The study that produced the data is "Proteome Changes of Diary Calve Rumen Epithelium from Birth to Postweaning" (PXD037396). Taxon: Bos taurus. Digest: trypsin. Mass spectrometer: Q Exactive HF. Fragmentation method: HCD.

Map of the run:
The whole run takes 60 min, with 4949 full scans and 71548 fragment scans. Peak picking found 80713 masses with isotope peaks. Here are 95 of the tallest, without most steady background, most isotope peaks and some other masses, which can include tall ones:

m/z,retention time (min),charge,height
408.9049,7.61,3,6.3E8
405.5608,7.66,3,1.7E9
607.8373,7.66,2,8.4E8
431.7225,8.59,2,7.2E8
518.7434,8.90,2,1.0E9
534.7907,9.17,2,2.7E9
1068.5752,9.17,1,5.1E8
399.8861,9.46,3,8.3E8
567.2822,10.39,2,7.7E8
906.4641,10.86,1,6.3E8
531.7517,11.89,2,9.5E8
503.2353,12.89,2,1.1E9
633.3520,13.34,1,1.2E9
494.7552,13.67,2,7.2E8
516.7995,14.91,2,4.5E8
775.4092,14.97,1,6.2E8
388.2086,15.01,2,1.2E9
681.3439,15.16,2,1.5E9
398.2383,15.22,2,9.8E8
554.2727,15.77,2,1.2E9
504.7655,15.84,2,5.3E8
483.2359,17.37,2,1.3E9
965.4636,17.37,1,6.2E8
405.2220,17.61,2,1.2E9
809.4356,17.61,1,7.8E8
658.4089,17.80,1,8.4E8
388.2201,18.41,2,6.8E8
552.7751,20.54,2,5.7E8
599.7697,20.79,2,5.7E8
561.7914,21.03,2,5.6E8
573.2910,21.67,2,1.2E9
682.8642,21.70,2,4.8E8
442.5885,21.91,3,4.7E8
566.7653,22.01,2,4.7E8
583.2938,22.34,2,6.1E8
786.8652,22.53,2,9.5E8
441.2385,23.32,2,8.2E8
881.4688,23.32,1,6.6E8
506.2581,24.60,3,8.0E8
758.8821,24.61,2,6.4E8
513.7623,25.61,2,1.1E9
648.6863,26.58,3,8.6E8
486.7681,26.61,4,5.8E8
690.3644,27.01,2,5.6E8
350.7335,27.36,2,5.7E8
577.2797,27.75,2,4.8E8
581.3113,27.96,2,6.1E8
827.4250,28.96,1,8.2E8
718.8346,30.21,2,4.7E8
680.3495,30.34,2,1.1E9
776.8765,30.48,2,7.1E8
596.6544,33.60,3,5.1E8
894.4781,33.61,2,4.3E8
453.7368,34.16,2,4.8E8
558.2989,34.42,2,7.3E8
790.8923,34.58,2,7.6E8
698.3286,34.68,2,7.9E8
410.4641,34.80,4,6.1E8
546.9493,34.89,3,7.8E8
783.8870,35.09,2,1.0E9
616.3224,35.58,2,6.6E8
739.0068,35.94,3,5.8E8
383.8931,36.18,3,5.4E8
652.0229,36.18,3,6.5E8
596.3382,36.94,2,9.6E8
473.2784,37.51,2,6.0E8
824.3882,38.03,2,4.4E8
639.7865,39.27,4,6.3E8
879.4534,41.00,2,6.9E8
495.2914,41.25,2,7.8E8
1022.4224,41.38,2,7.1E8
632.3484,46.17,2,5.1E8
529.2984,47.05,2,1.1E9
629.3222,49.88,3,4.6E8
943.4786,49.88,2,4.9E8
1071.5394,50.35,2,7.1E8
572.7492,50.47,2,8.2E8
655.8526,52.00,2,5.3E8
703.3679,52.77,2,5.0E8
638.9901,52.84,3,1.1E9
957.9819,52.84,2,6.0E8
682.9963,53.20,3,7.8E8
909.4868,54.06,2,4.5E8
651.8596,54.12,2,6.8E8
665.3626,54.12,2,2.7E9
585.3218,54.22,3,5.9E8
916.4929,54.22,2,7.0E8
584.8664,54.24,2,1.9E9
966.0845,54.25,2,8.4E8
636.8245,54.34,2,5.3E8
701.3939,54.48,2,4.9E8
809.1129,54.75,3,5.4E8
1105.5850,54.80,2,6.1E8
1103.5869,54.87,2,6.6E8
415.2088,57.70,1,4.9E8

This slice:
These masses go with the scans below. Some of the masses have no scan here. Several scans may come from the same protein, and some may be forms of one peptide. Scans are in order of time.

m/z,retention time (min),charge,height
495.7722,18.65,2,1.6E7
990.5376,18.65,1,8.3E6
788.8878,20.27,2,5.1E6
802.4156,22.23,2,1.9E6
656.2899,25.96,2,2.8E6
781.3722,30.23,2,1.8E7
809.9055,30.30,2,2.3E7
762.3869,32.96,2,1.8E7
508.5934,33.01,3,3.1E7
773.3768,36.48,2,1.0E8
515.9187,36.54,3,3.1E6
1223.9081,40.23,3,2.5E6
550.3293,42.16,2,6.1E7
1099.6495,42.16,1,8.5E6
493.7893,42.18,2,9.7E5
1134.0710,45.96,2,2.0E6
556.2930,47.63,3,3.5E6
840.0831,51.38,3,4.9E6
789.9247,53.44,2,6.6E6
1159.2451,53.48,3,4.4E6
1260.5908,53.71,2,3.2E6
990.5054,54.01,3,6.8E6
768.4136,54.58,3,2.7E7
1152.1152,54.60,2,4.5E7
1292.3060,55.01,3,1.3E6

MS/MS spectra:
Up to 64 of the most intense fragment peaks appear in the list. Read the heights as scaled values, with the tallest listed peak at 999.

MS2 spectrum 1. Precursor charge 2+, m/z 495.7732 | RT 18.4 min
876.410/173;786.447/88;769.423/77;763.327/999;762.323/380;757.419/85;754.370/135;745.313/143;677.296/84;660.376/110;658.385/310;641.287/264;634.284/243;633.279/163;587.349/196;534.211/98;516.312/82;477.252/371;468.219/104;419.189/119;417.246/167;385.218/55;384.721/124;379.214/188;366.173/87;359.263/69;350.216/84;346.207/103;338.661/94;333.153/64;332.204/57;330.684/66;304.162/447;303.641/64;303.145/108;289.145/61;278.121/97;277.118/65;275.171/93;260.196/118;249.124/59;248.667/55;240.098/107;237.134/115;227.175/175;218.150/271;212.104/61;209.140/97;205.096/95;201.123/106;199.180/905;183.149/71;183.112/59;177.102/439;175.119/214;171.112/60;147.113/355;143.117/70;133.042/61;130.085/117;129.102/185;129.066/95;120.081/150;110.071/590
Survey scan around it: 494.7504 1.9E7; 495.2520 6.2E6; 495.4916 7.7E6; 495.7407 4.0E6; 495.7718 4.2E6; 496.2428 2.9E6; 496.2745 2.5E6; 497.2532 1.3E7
First choice: GFQAAVAAGAK
How sure: secure
Matched peaks:
- F immonium, 120.081
- y1-H2O, 129.102
- y1-NH3, 130.085
- y1, 147.113
- a2, 177.102
- y2-NH3, 201.123
- b2, 205.096
- y2, 218.150
- y3, 275.171
- b3, 333.153
- y4, 346.207
- y9-NH3++, 385.218
- y5, 417.246
- y6, 516.312
- y7, 587.349
- y8, 658.385
- y9-NH3, 769.423
- y9, 786.447

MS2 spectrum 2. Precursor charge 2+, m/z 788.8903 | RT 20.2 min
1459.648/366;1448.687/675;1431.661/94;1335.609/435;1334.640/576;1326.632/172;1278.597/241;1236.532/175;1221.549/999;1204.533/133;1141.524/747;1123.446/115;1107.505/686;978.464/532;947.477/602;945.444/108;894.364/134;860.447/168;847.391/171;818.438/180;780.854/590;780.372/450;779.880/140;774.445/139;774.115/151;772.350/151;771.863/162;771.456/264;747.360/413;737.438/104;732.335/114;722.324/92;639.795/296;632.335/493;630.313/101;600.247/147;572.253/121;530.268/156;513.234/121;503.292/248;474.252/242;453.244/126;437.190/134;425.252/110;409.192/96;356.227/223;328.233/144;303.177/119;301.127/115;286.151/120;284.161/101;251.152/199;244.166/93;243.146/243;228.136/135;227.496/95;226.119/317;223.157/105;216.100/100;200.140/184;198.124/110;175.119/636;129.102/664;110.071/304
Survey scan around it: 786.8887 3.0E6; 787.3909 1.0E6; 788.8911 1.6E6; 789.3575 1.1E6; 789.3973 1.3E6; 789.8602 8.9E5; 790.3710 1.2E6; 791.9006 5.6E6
First choice: KNINC[Carbamidomethyl]SIDESLQR
How sure: secure
Matched peaks:
- y1, 175.119
- b2-NH3, 226.119
- b2, 243.146
- y2-NH3, 286.151
- y2, 303.177
- a3, 328.233
- b3, 356.227
- b4-NH3, 453.244
- y4, 503.292
- b10-H2O++, 572.253
- y5, 632.335
- y6, 747.360
- precursor-H2O++, 779.880
- precursor-NH3++, 780.372
- y7, 860.447
- b8, 945.444
- y8, 947.477
- y9, 1107.505
- y10-NH3, 1204.533
- y10, 1221.549
- y11, 1334.640
- y12-NH3, 1431.661
- y12, 1448.687

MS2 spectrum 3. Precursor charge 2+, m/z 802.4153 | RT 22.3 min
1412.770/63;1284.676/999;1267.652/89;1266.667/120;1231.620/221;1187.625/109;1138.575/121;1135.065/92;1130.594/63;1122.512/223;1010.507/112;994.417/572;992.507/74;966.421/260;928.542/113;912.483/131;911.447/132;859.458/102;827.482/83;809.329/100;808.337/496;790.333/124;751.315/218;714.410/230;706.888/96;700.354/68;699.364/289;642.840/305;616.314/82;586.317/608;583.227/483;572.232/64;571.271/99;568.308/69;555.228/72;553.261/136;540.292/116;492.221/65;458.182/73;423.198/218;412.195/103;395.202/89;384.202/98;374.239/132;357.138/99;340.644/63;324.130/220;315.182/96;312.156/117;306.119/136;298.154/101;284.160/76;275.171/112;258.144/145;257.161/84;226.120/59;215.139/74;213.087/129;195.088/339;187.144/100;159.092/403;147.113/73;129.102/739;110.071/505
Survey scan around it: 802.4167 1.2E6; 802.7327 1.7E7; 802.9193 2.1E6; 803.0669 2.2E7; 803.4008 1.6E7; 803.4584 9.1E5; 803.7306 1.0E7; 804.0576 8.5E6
First choice: TLSAPTSSPSVVSQSR
How sure: uncertain
Lower-ranked matches: TFSRGYHLTQHQK as its M+1 isotope, outside chance
More than one sequence is compatible with the scan.
Matched peaks for the first candidate:
- a2, 187.144
- b2, 215.139
- b3-H2O, 284.160
- y12++, 616.314
- y13-H2O++, 642.840
- y8, 859.458
- b10-H2O, 911.447
- b11-H2O, 1010.507
- y12, 1231.620
- y13-H2O, 1284.676

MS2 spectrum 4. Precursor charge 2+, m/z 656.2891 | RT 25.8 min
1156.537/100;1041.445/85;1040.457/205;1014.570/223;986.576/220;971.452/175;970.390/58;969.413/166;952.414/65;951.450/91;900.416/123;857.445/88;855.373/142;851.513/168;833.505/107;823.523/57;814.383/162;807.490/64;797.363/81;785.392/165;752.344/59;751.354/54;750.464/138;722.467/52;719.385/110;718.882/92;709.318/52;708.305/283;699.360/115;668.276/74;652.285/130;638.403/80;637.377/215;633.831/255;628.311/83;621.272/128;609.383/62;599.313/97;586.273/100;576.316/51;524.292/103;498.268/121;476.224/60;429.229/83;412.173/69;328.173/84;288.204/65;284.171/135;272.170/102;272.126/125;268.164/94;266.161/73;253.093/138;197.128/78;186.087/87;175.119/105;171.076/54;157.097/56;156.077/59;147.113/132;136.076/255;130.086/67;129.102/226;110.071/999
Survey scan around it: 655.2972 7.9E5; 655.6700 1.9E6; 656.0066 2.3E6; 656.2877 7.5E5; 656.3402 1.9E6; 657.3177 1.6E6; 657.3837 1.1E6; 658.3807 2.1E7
First choice: DGVANFSGMNGSR
How sure: secure
Matched peaks:
- y1, 175.119
- b3, 272.126
- y6, 621.272
- y7, 708.305
- y8, 855.373
- y9, 969.413
- y10, 1040.457

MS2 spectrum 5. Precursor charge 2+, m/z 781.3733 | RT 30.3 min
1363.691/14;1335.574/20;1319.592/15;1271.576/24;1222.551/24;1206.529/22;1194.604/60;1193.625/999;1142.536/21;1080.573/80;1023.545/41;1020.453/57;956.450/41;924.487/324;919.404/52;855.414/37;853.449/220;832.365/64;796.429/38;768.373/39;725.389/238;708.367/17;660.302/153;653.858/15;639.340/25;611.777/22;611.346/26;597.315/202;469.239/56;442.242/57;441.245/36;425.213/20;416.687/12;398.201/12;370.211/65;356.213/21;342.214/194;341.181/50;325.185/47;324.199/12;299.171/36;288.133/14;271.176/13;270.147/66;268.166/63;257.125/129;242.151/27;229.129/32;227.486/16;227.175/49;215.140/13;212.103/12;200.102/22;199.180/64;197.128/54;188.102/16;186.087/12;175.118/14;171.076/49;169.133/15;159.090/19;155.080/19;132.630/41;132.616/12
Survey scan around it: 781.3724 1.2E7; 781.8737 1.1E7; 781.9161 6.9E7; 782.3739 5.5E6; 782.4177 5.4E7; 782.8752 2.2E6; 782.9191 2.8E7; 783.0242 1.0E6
First choice: LIEWTSPQNM[Oxidation]GNR
How sure: probable
Matched peaks:
- W immonium, 159.090
- y1, 175.118
- a2, 199.180
- b2, 227.175
- b3, 356.213
- y7++, 416.687
- y7-CH4SO, 768.373
- y7, 832.365
- y8, 919.404
- y9-CH4SO, 956.450
- y9, 1020.453
- y10-CH4SO, 1142.536
- y10, 1206.529
- y11-CH4SO, 1271.576
- y11, 1335.574

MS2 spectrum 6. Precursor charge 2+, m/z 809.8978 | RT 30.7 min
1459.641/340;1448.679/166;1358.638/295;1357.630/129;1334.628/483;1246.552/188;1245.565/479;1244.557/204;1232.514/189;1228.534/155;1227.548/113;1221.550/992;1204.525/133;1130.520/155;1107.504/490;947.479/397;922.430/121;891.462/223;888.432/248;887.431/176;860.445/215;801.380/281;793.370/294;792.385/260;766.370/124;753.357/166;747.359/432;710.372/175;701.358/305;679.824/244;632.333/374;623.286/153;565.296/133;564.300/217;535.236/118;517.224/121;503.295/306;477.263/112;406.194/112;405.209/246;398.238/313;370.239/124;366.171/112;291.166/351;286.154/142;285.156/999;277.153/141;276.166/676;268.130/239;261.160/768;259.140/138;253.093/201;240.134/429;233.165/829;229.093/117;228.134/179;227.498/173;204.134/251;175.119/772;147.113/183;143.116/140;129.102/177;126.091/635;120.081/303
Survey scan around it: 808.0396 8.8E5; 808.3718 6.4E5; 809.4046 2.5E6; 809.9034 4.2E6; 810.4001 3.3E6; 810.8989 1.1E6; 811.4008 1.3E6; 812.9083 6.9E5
Against scan 2, this peptide measures about 42.01 Da heavier. The peaks in common include that scan's y5, y6, y7, y8, y9, y10, y11 and y12. Moved by the same mass: that scan's b2 to 285.156, b3 to 398.238.
First choice: [Acetyl]-KNINC[Carbamidomethyl]SIDESLQR
How sure: uncertain
Lower-ranked matches: K[Acetyl]NINC[Carbamidomethyl]SIDESLQR, outside chance
The fragments leave the site open.
Matched peaks for the first candidate:
- a1, 143.116
- y1, 175.119
- b2-NH3, 268.130
- b2, 285.156
- y2-NH3, 286.154
- a3, 370.239
- b3, 398.238
- y4, 503.295
- y5, 632.333
- y6, 747.359
- precursor-NH3++, 801.380
- y7, 860.445
- y8, 947.479
- y9, 1107.504
- y10-NH3, 1204.525
- y10, 1221.550
- y11, 1334.628
- y12, 1448.679

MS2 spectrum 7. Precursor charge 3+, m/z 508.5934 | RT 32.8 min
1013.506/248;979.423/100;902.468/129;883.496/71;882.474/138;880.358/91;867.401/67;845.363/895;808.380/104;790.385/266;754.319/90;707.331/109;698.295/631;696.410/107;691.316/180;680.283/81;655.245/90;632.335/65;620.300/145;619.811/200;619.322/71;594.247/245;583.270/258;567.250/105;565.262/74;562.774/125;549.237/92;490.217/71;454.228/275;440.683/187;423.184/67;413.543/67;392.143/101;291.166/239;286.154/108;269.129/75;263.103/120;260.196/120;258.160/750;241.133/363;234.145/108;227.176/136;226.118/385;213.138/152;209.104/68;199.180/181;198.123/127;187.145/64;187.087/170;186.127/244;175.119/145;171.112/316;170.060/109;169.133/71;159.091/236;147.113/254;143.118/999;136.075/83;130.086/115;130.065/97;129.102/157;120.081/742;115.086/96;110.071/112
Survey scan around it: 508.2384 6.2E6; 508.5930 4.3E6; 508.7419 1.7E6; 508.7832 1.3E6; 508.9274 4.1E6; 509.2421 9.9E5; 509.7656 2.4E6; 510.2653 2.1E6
First choice: WVPQMADHAEVLK
How sure: secure
Matched peaks:
- H immonium, 110.071
- y1-H2O, 129.102
- y1-NH3, 130.086
- y1, 147.113
- W immonium, 159.091
- a2, 258.160
- y2, 260.196
- b2, 286.154
- y11+++, 413.543
- y10-NH3++, 562.774
- y11++, 619.811
- int PQMADH, 680.283
- y6, 696.410
- y8, 882.474
- y9, 1013.506
Likely co-fragmented peptide: GLFDEYGSK [z=2] - b2 171.112, y2 234.145, y3 291.166, y4 454.228, y5 583.270, y6 698.295, y7 845.363

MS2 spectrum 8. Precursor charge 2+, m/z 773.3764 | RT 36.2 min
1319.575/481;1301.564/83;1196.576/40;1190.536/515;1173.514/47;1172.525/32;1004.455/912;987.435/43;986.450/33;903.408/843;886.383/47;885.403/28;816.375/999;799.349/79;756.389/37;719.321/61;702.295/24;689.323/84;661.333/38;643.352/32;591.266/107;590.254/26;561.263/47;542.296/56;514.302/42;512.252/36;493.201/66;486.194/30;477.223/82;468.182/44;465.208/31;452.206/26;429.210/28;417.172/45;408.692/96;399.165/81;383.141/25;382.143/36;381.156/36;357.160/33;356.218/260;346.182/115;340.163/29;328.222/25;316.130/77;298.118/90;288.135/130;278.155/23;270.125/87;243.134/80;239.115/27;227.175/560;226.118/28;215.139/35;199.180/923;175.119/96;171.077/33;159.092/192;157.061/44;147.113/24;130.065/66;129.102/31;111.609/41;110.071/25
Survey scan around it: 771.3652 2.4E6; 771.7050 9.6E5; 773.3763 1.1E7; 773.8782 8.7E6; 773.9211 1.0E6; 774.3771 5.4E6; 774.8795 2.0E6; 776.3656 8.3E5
Relative to scan 5, the neutral mass is about 15.99 Da lighter. The peaks in common include that scan's b2, b3 and y1. Shifted by that mass, divided by the ion's charge: that scan's y7 to 816.375, y7++ to 408.692, y8 to 903.408, y9 to 1004.455, y10 to 1190.536.
First choice: LIEWTSPQNMGNR
How sure: secure
Matched peaks:
- W immonium, 159.092
- y1, 175.119
- a2, 199.180
- int IE-CO, 215.139
- int PQ, 226.118
- b2, 227.175
- int IE, 243.134
- int WT-H2O, 270.125
- int WT, 288.135
- int EW-H2O, 298.118
- int EW, 316.130
- a3, 328.222
- int PQN, 340.163
- y3, 346.182
- b3, 356.218
- y7++, 408.692
- int IEW, 429.210
- y8++, 452.206
- y4, 477.223
- a4, 514.302
- b4, 542.296
- y5, 591.266
- y6-NH3, 702.295
- y6, 719.321
- y7-NH3, 799.349
- y7, 816.375
- y8-H2O, 885.403
- y8-NH3, 886.383
- y8, 903.408
- y9-H2O, 986.450
- y9-NH3, 987.435
- y9, 1004.455
- y10-H2O, 1172.525
- y10-NH3, 1173.514
- y10, 1190.536
- y11-H2O, 1301.564
- y11, 1319.575

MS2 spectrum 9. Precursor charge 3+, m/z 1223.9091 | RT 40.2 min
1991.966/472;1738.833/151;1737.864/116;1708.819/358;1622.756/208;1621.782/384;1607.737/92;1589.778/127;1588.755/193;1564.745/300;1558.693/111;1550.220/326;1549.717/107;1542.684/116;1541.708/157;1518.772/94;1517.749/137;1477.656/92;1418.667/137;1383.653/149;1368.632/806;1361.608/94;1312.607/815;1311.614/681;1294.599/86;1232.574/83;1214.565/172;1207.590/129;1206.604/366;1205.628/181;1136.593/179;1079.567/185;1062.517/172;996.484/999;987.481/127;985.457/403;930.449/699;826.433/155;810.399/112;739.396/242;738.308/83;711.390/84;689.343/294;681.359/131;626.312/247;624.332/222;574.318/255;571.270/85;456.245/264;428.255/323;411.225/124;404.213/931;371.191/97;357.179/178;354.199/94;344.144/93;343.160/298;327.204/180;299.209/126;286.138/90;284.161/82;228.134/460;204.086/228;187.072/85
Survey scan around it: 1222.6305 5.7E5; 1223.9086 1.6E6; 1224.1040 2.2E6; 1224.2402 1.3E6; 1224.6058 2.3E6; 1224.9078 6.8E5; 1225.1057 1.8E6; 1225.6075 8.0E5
First choice: GGIVEDPAAQVEGQDHAQEPVSAAPTEPFDNTTYK as its M+1 isotope
How sure: favoured
Lower-ranked matches: GGIVEDPAAQVEGQDHAQ[Deamidated]EPVSAAPTEPFDNTTYK, outside chance; GGIVEDPAAQ[Deamidated]VEGQDHAQEPVSAAPTEPFDNTTYK, outside chance; GGIVEDPAAQVEGQ[Deamidated]DHAQEPVSAAPTEPFDNTTYK, outside chance
Matched peaks for the first candidate:
- b3, 228.134
- int PVS, 284.161
- int VEG, 286.138
- a4, 299.209
- b4, 327.204
- int VED, 344.144
- int QVE, 357.179
- y3, 411.225
- b5, 456.245
- b6, 571.270
- y5, 626.312
- b9, 810.399
- y8, 985.457
- y22-H2O++, 1214.565
- y11-H2O, 1294.599
- y11, 1312.607
- y12, 1383.653
- y14, 1541.708
- y29++, 1549.717
- y29++ isotope, 1550.220
- y15-H2O, 1622.756
- y16, 1737.864

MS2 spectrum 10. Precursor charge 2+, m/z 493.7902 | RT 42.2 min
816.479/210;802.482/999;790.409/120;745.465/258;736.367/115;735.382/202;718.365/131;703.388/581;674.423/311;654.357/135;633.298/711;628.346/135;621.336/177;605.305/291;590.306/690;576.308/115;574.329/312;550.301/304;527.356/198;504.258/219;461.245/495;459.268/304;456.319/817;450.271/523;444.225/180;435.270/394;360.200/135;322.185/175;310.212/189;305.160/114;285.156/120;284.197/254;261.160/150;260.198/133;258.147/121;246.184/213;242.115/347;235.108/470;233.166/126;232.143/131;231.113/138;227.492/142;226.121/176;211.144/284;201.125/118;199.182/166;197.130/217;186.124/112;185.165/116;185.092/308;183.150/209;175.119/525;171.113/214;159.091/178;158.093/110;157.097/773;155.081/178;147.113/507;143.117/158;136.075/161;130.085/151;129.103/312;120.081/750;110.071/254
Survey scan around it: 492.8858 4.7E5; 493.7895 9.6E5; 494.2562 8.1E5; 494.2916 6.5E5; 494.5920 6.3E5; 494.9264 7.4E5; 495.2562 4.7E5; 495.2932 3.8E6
First choice: SPGAFAPLVK
How sure: secure
Matched peaks:
- F immonium, 120.081
- y1-H2O, 129.103
- y1-NH3, 130.085
- y1, 147.113
- a2, 157.097
- b2, 185.092
- int PGA, 226.121
- b3, 242.115
- y2, 246.184
- int PLV, 310.212
- int PGAFA, 444.225
- y9++, 450.271
- y4, 456.319
- y5, 527.356
- y6, 674.423
- y7, 745.465
- y8, 802.482

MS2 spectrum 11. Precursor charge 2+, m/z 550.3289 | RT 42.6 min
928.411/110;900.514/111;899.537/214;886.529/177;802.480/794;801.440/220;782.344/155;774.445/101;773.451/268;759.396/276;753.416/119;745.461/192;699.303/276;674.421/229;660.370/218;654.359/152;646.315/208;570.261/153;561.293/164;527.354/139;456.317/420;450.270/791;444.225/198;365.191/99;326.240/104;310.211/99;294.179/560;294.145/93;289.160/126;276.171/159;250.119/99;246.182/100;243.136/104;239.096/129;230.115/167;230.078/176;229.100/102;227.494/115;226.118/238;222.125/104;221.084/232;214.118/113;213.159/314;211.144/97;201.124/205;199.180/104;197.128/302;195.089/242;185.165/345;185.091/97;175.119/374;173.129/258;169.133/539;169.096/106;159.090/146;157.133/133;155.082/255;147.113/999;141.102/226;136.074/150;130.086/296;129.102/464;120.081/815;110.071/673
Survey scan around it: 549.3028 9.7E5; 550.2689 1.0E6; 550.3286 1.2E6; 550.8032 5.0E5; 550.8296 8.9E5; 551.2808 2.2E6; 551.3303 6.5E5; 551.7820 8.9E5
Relative to scan 10, the neutral mass is about 113.08 Da heavier. The two peak together, so the shorter may have broken off the longer in the ion source. The peaks in common include scan 10's y1, y2, y4, y5, y6, y7, y8 and y9++.
First choice: ISPGAFAPLVK
How sure: secure
Matched peaks:
- F immonium, 120.081
- y1-H2O, 129.102
- y1-NH3, 130.086
- y1, 147.113
- a2, 173.129
- b2, 201.124
- int PGA, 226.118
- y2, 246.182
- int PLV, 310.211
- int PGAFA, 444.225
- y9++, 450.270
- y4, 456.317
- y5, 527.354
- y6, 674.421
- y7, 745.461
- y8, 802.480
- y9, 899.537

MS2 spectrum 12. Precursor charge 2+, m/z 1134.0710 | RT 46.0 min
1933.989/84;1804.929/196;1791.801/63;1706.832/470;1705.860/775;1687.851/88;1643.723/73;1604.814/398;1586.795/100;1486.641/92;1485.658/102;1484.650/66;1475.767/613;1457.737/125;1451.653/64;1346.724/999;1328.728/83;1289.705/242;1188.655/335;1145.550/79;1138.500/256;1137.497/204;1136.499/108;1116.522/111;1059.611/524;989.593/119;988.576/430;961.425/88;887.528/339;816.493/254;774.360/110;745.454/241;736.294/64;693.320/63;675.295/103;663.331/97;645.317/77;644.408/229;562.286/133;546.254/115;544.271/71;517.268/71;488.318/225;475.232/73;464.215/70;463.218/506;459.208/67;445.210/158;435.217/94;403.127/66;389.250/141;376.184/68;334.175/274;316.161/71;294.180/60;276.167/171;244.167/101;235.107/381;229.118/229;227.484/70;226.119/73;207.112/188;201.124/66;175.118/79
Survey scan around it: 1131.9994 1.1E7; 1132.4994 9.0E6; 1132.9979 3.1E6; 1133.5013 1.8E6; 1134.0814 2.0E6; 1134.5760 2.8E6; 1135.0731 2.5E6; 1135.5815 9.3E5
First choice: SFVEVTEEGTEATAATGVVITR
How sure: secure
Matched peaks:
- y1, 175.118
- int VT, 201.124
- a2, 207.112
- int VE, 229.118
- b2, 235.107
- y2, 276.167
- b3-H2O, 316.161
- b3, 334.175
- int FVE, 376.184
- y3, 389.250
- b4-H2O, 445.210
- int EVTE, 459.208
- b4, 463.218
- y4, 488.318
- b5-H2O, 544.271
- b5, 562.286
- y6, 644.408
- b6-H2O, 645.317
- b6, 663.331
- y7, 745.454
- b7-H2O, 774.360
- y8, 816.493
- y9, 887.528
- y10, 988.576
- y11, 1059.611
- y12, 1188.655
- y13, 1289.705
- y14, 1346.724
- b14, 1451.653
- y15, 1475.767
- y16-H2O, 1586.795
- y16, 1604.814
- y17-H2O, 1687.851
- y17, 1705.860
- y18, 1804.929

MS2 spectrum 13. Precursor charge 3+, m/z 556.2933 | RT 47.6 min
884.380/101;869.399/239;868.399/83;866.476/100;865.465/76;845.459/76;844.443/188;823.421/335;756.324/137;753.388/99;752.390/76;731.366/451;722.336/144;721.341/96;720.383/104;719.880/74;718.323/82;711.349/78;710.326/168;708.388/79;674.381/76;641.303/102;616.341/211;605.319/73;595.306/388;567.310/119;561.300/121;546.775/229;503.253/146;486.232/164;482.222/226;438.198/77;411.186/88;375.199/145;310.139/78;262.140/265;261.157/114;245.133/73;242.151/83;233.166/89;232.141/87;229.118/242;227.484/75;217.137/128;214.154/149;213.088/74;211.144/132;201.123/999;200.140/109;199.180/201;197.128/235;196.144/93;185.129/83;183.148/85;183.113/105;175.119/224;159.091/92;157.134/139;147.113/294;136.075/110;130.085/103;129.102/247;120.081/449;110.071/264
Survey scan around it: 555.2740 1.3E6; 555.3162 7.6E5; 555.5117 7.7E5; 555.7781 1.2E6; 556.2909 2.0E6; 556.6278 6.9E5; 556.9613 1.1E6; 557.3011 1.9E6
First choice: DLPPDTALLDLQNNK
How sure: secure
Matched peaks:
- y1-H2O, 129.102
- y1-NH3, 130.085
- y1, 147.113
- a2, 201.123
- b2, 229.118
- y2, 261.157
- int PPD, 310.139
- y3, 375.199
- int PPDT, 411.186
- int PPDTA, 482.222
- y4-NH3, 486.232
- y4, 503.253
- int PPDTAL, 595.306
- y5, 616.341
- y13++, 719.880
- y13++ isotope, 720.383
- y6, 731.366
- b8, 823.421

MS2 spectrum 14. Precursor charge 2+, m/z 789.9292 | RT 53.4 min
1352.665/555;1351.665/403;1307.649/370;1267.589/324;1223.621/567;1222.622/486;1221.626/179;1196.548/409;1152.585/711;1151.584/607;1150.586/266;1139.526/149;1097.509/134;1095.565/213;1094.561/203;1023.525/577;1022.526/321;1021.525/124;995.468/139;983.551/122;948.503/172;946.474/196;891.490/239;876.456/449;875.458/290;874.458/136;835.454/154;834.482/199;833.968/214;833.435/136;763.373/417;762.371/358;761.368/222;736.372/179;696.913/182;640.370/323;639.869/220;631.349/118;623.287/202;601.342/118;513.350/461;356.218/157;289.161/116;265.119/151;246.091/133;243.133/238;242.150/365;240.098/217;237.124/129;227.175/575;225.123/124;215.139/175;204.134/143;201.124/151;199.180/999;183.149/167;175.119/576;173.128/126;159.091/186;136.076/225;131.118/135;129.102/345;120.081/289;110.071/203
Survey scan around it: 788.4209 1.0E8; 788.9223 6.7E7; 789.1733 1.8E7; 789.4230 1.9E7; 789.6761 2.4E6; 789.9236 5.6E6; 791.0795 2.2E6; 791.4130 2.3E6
First choice: LLEAGAFIC[Carbamidomethyl]QALNR as its M+3 isotope
How sure: probable
Matched peaks:
- F immonium, 120.081
- y1, 175.119
- a2, 199.180
- b2, 227.175
- y2, 289.161
- b3, 356.218
- y5, 601.342
- y6, 761.368
- y6 isotope, 762.371
- y6 2nd isotope, 763.373
- y7, 874.458
- y7 isotope, 875.458
- y7 2nd isotope, 876.456
- y8, 1021.525
- y8 isotope, 1022.526
- y8 2nd isotope, 1023.525

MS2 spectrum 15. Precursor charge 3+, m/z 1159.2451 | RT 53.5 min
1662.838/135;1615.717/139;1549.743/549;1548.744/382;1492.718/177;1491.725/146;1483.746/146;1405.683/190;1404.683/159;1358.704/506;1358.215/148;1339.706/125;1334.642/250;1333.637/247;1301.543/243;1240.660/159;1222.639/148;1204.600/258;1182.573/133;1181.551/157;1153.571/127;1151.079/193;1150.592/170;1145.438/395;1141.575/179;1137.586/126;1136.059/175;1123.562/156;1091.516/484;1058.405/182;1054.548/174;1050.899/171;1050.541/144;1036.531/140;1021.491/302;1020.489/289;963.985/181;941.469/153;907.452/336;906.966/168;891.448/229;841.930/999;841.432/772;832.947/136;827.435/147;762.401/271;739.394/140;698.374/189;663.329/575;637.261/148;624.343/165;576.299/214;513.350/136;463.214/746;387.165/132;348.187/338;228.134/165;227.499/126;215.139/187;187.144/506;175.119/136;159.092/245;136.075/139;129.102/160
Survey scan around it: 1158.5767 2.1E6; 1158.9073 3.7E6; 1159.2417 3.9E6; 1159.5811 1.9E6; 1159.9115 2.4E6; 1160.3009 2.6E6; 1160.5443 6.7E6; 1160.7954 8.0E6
First choice: TIGTKPVAHVDQFTADMLGSAELAEEVSLN[Deamidated]GSGK as its M+2 isotope
How sure: favoured
Matched peaks:
- y1-H2O, 129.102
- a2, 187.144
- b2, 215.139
- y4, 348.187
- y5, 463.214
- y6, 576.299
- b12++, 624.343
- y7, 663.329
- b14-H2O++, 739.394
- y8, 762.401
- b16++, 841.432
- b16++ isotope, 841.930
- y9, 891.448
- b17++, 906.966
- y10, 1020.489
- y10 isotope, 1021.491
- y11, 1091.516
- y12, 1204.600
- y13, 1333.637
- y13 isotope, 1334.642
- y14, 1404.683
- y14 isotope, 1405.683
- y15, 1491.725
- y15 isotope, 1492.718
- y16, 1548.744
- y16 isotope, 1549.743

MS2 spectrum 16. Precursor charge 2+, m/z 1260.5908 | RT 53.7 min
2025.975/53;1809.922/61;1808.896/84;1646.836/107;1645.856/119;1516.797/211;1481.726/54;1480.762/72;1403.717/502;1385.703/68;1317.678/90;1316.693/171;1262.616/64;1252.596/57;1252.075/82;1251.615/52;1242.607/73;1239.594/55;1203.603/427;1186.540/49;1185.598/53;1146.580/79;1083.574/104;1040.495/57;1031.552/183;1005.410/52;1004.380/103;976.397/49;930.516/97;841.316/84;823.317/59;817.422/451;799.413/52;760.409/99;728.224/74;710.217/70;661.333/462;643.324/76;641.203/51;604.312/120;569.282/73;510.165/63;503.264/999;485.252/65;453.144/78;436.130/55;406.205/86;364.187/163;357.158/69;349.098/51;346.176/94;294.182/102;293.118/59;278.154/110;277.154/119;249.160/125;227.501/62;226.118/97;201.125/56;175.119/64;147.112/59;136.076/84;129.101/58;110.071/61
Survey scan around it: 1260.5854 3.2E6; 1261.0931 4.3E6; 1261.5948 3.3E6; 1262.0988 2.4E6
First choice: LYSMGC[Carbamidomethyl]YEISLGDTIGVGTPGAMK
How sure: secure
Matched peaks:
- y1-H2O, 129.101
- Y immonium, 136.076
- y1, 147.112
- int IS, 201.125
- int PGA, 226.118
- a2, 249.160
- b2, 277.154
- y2, 278.154
- b3-H2O, 346.176
- int MGC[Carbamidomethyl], 349.098
- int PGAM, 357.158
- b3, 364.187
- y4, 406.205
- int SMGC[Carbamidomethyl], 436.130
- int C[Carbamidomethyl]YE, 453.144
- y5, 503.264
- int GC[Carbamidomethyl]YE, 510.165
- y6, 604.312
- y7-H2O, 643.324
- y7, 661.333
- y8, 760.409
- y9-H2O, 799.413
- y9, 817.422
- y10, 930.516
- b8, 1004.380
- y11, 1031.552
- y12, 1146.580
- y13-H2O, 1185.598
- y13, 1203.603
- precursor-NH3++, 1252.075
- y14, 1316.693
- y15-H2O, 1385.703
- y15, 1403.717
- y16, 1516.797
- y17, 1645.856
- y18, 1808.896
- y20, 2025.975

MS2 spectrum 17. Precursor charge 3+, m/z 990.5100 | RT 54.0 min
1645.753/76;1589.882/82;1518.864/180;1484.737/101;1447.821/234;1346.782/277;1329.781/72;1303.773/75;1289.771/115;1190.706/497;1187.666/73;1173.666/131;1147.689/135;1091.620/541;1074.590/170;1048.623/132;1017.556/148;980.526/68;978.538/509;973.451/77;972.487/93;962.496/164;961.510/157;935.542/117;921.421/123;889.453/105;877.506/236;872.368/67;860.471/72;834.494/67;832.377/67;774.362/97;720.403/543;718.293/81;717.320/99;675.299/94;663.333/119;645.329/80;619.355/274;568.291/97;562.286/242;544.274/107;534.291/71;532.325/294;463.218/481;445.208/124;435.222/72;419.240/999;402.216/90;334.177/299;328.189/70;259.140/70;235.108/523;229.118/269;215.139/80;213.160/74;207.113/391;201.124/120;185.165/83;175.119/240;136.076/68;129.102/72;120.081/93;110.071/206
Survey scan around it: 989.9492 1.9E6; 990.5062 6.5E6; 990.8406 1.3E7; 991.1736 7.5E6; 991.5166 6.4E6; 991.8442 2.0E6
Against scan 12, the neutral mass is about 702.38 Da heavier. Shared peaks include scan 12's b2, b3, b4, b5, b6 and y1. Moved by the same mass: scan 12's y2 to 978.538 (y8 here), y3 to 1091.620 (y9 here), y6 to 1346.782 (y12 here), y7 to 1447.821 (y13 here), y8 to 1518.864 (y14 here).
First choice: SFVEVTEEGTEATAATGVVITR[Deamidated]TSLPFR
How sure: probable
Matched peaks:
- F immonium, 120.081
- y1, 175.119
- int VI-CO, 185.165
- int VT, 201.124
- a2, 207.113
- int VI, 213.160
- int IT, 215.139
- int VE, 229.118
- b2, 235.108
- int TR[Deamidated], 259.140
- int VEV, 328.189
- b3, 334.177
- y3-NH3, 402.216
- y3, 419.240
- a4, 435.222
- b4-H2O, 445.208
- b4, 463.218
- y4, 532.325
- a5, 534.291
- b5-H2O, 544.274
- b5, 562.286
- y5, 619.355
- b6-H2O, 645.329
- b6, 663.333
- y6, 720.403
- b7-H2O, 774.362
- y7-NH3, 860.471
- b8, 921.421
- y8-NH3, 961.510
- y8, 978.538
- y9-NH3, 1074.590
- y9, 1091.620
- y10-NH3, 1173.666
- y12, 1346.782
- y13, 1447.821
- y14, 1518.864

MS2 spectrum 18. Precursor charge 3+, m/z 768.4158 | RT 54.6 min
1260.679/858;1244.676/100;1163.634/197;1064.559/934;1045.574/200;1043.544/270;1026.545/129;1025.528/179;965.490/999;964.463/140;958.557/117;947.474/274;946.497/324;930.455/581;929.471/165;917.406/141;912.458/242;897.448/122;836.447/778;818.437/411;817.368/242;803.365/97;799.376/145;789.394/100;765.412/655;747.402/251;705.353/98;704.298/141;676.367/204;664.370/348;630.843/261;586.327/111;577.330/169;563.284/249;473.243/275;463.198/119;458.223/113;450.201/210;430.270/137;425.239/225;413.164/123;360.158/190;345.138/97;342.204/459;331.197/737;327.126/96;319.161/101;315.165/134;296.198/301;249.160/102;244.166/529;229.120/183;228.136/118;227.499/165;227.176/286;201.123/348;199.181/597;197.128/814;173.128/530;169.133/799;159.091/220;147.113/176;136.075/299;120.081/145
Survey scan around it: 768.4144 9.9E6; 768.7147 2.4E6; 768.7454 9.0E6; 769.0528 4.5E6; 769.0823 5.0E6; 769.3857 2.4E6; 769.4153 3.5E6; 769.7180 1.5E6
First choice: LIDMLSEAGLPVVEATSFVSPK
How sure: secure
Matched peaks:
- F immonium, 120.081
- y1, 147.113
- int PV-CO, 169.133
- int LS-CO, 173.128
- int PV, 197.128
- a2, 199.181
- int LS, 201.123
- b2, 227.176
- int ID, 229.120
- y2, 244.166
- int PVV, 296.198
- y3, 331.197
- b3, 342.204
- int SEAG, 345.138
- int IDM, 360.158
- int PVVE, 425.239
- y4, 430.270
- b4, 473.243
- y5, 577.330
- b5, 586.327
- y12++, 630.843
- y6, 664.370
- y7-H2O, 747.402
- y7, 765.412
- y8-H2O, 818.437
- y8, 836.447
- b9-H2O, 912.458
- b9, 930.455
- y9-H2O, 947.474
- y9, 965.490
- b10-H2O, 1025.528
- b10, 1043.544
- y10, 1064.559
- y11, 1163.634
- y12, 1260.679

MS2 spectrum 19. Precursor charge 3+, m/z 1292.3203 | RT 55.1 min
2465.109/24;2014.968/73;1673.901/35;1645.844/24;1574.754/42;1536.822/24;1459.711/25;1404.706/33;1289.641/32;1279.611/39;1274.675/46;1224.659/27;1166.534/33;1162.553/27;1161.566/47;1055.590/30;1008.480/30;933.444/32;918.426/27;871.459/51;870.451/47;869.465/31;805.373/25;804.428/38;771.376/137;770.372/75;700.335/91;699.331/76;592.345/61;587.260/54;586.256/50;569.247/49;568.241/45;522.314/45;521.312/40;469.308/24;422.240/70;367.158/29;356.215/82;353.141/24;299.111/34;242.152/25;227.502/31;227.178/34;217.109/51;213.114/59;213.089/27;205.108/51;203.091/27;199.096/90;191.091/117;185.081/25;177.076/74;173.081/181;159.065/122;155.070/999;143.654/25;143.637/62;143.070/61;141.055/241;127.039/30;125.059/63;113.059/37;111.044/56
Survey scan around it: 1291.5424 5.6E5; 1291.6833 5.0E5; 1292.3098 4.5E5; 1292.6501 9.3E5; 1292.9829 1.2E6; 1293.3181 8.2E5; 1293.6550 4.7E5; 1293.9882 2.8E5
First choice: ILEIPYTGGELSMMVLLPDEVDGLQEVEDQLTAEK
How sure: probable
Matched peaks:
- b2, 227.178
- b3, 356.215
- b4, 469.308
- b8-H2O, 869.465
- y8, 933.444
- y10, 1161.566
- y11, 1289.641
- b13, 1404.706
- y13, 1459.711
- y14, 1574.754
- y18, 2014.968

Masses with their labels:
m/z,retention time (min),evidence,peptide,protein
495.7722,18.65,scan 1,GFQAAVAAGAK,HMGCL
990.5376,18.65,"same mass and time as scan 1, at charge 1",GFQAAVAAGAK,HMGCL
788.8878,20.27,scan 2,KNINC[Carbamidomethyl]SIDESLQR,HMGCL
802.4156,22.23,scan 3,TLSAPTSSPSVVSQSR (uncertain),"NDUFV3, if the peptide is right"
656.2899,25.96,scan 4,DGVANFSGMNGSR,LOC511106 protein (A8E4Q3)
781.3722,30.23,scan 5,LIEWTSPQNM[Oxidation]GNR,LOC511106 protein (A8E4Q3)
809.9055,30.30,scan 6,[Acetyl]-KNINC[Carbamidomethyl]SIDESLQR (site uncertain),HMGCL
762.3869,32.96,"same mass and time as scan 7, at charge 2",WVPQMADHAEVLK,HMGCL
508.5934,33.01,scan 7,WVPQMADHAEVLK,HMGCL
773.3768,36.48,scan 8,LIEWTSPQNMGNR,LOC511106 protein (A8E4Q3)
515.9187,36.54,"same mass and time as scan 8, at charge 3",LIEWTSPQNMGNR,LOC511106 protein (A8E4Q3)
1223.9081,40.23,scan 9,GGIVEDPAAQVEGQDHAQEPVSAAPTEPFDNTTYK as its M+1 isotope (modification uncertain),NDUFV3
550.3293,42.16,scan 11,ISPGAFAPLVK,DCN
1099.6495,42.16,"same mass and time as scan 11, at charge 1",ISPGAFAPLVK,DCN
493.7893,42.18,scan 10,SPGAFAPLVK,DCN
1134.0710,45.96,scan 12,SFVEVTEEGTEATAATGVVITR,LOC511106 protein (A8E4Q3)
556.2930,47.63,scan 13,DLPPDTALLDLQNNK,DCN
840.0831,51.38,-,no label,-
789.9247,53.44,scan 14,LLEAGAFIC[Carbamidomethyl]QALNR as its M+3 isotope,HMGCL
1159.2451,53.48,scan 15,TIGTKPVAHVDQFTADMLGSAELAEEVSLN[Deamidated]GSGK as its M+2 isotope (uncertain),"CCT4, if the peptide is right"
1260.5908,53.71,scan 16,LYSMGC[Carbamidomethyl]YEISLGDTIGVGTPGAMK,HMGCL
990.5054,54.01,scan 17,SFVEVTEEGTEATAATGVVITR[Deamidated]TSLPFR,LOC511106 protein (A8E4Q3)
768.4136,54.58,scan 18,LIDMLSEAGLPVVEATSFVSPK,HMGCL
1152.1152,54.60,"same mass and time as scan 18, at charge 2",LIDMLSEAGLPVVEATSFVSPK,HMGCL
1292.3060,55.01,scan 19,ILEIPYTGGELSMMVLLPDEVDGLQEVEDQLTAEK,LOC511106 protein (A8E4Q3)

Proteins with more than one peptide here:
- Scans 1, 2, 6, 7, 14, 16 and 18: 6 peptides of Hydroxymethylglutaryl-CoA lyase, mitochondrial (HMGCL, Q29448). These scans cover residues 59-93, 112-122, 137-149, 192-215 and 299-312 of its 325 residues.
- Scans 4, 5, 8, 12, 17 and 19: 5 peptides of LOC511106 protein (LOC511106, A8E4Q3). These scans cover residues 230-277, 309-321 and 332-359 of its 389 residues.
- Scans 10, 11 and 13: 3 peptides of Decorin (DCN, P21793). These scans cover residues 79-93 and 121-131 of its 360 residues.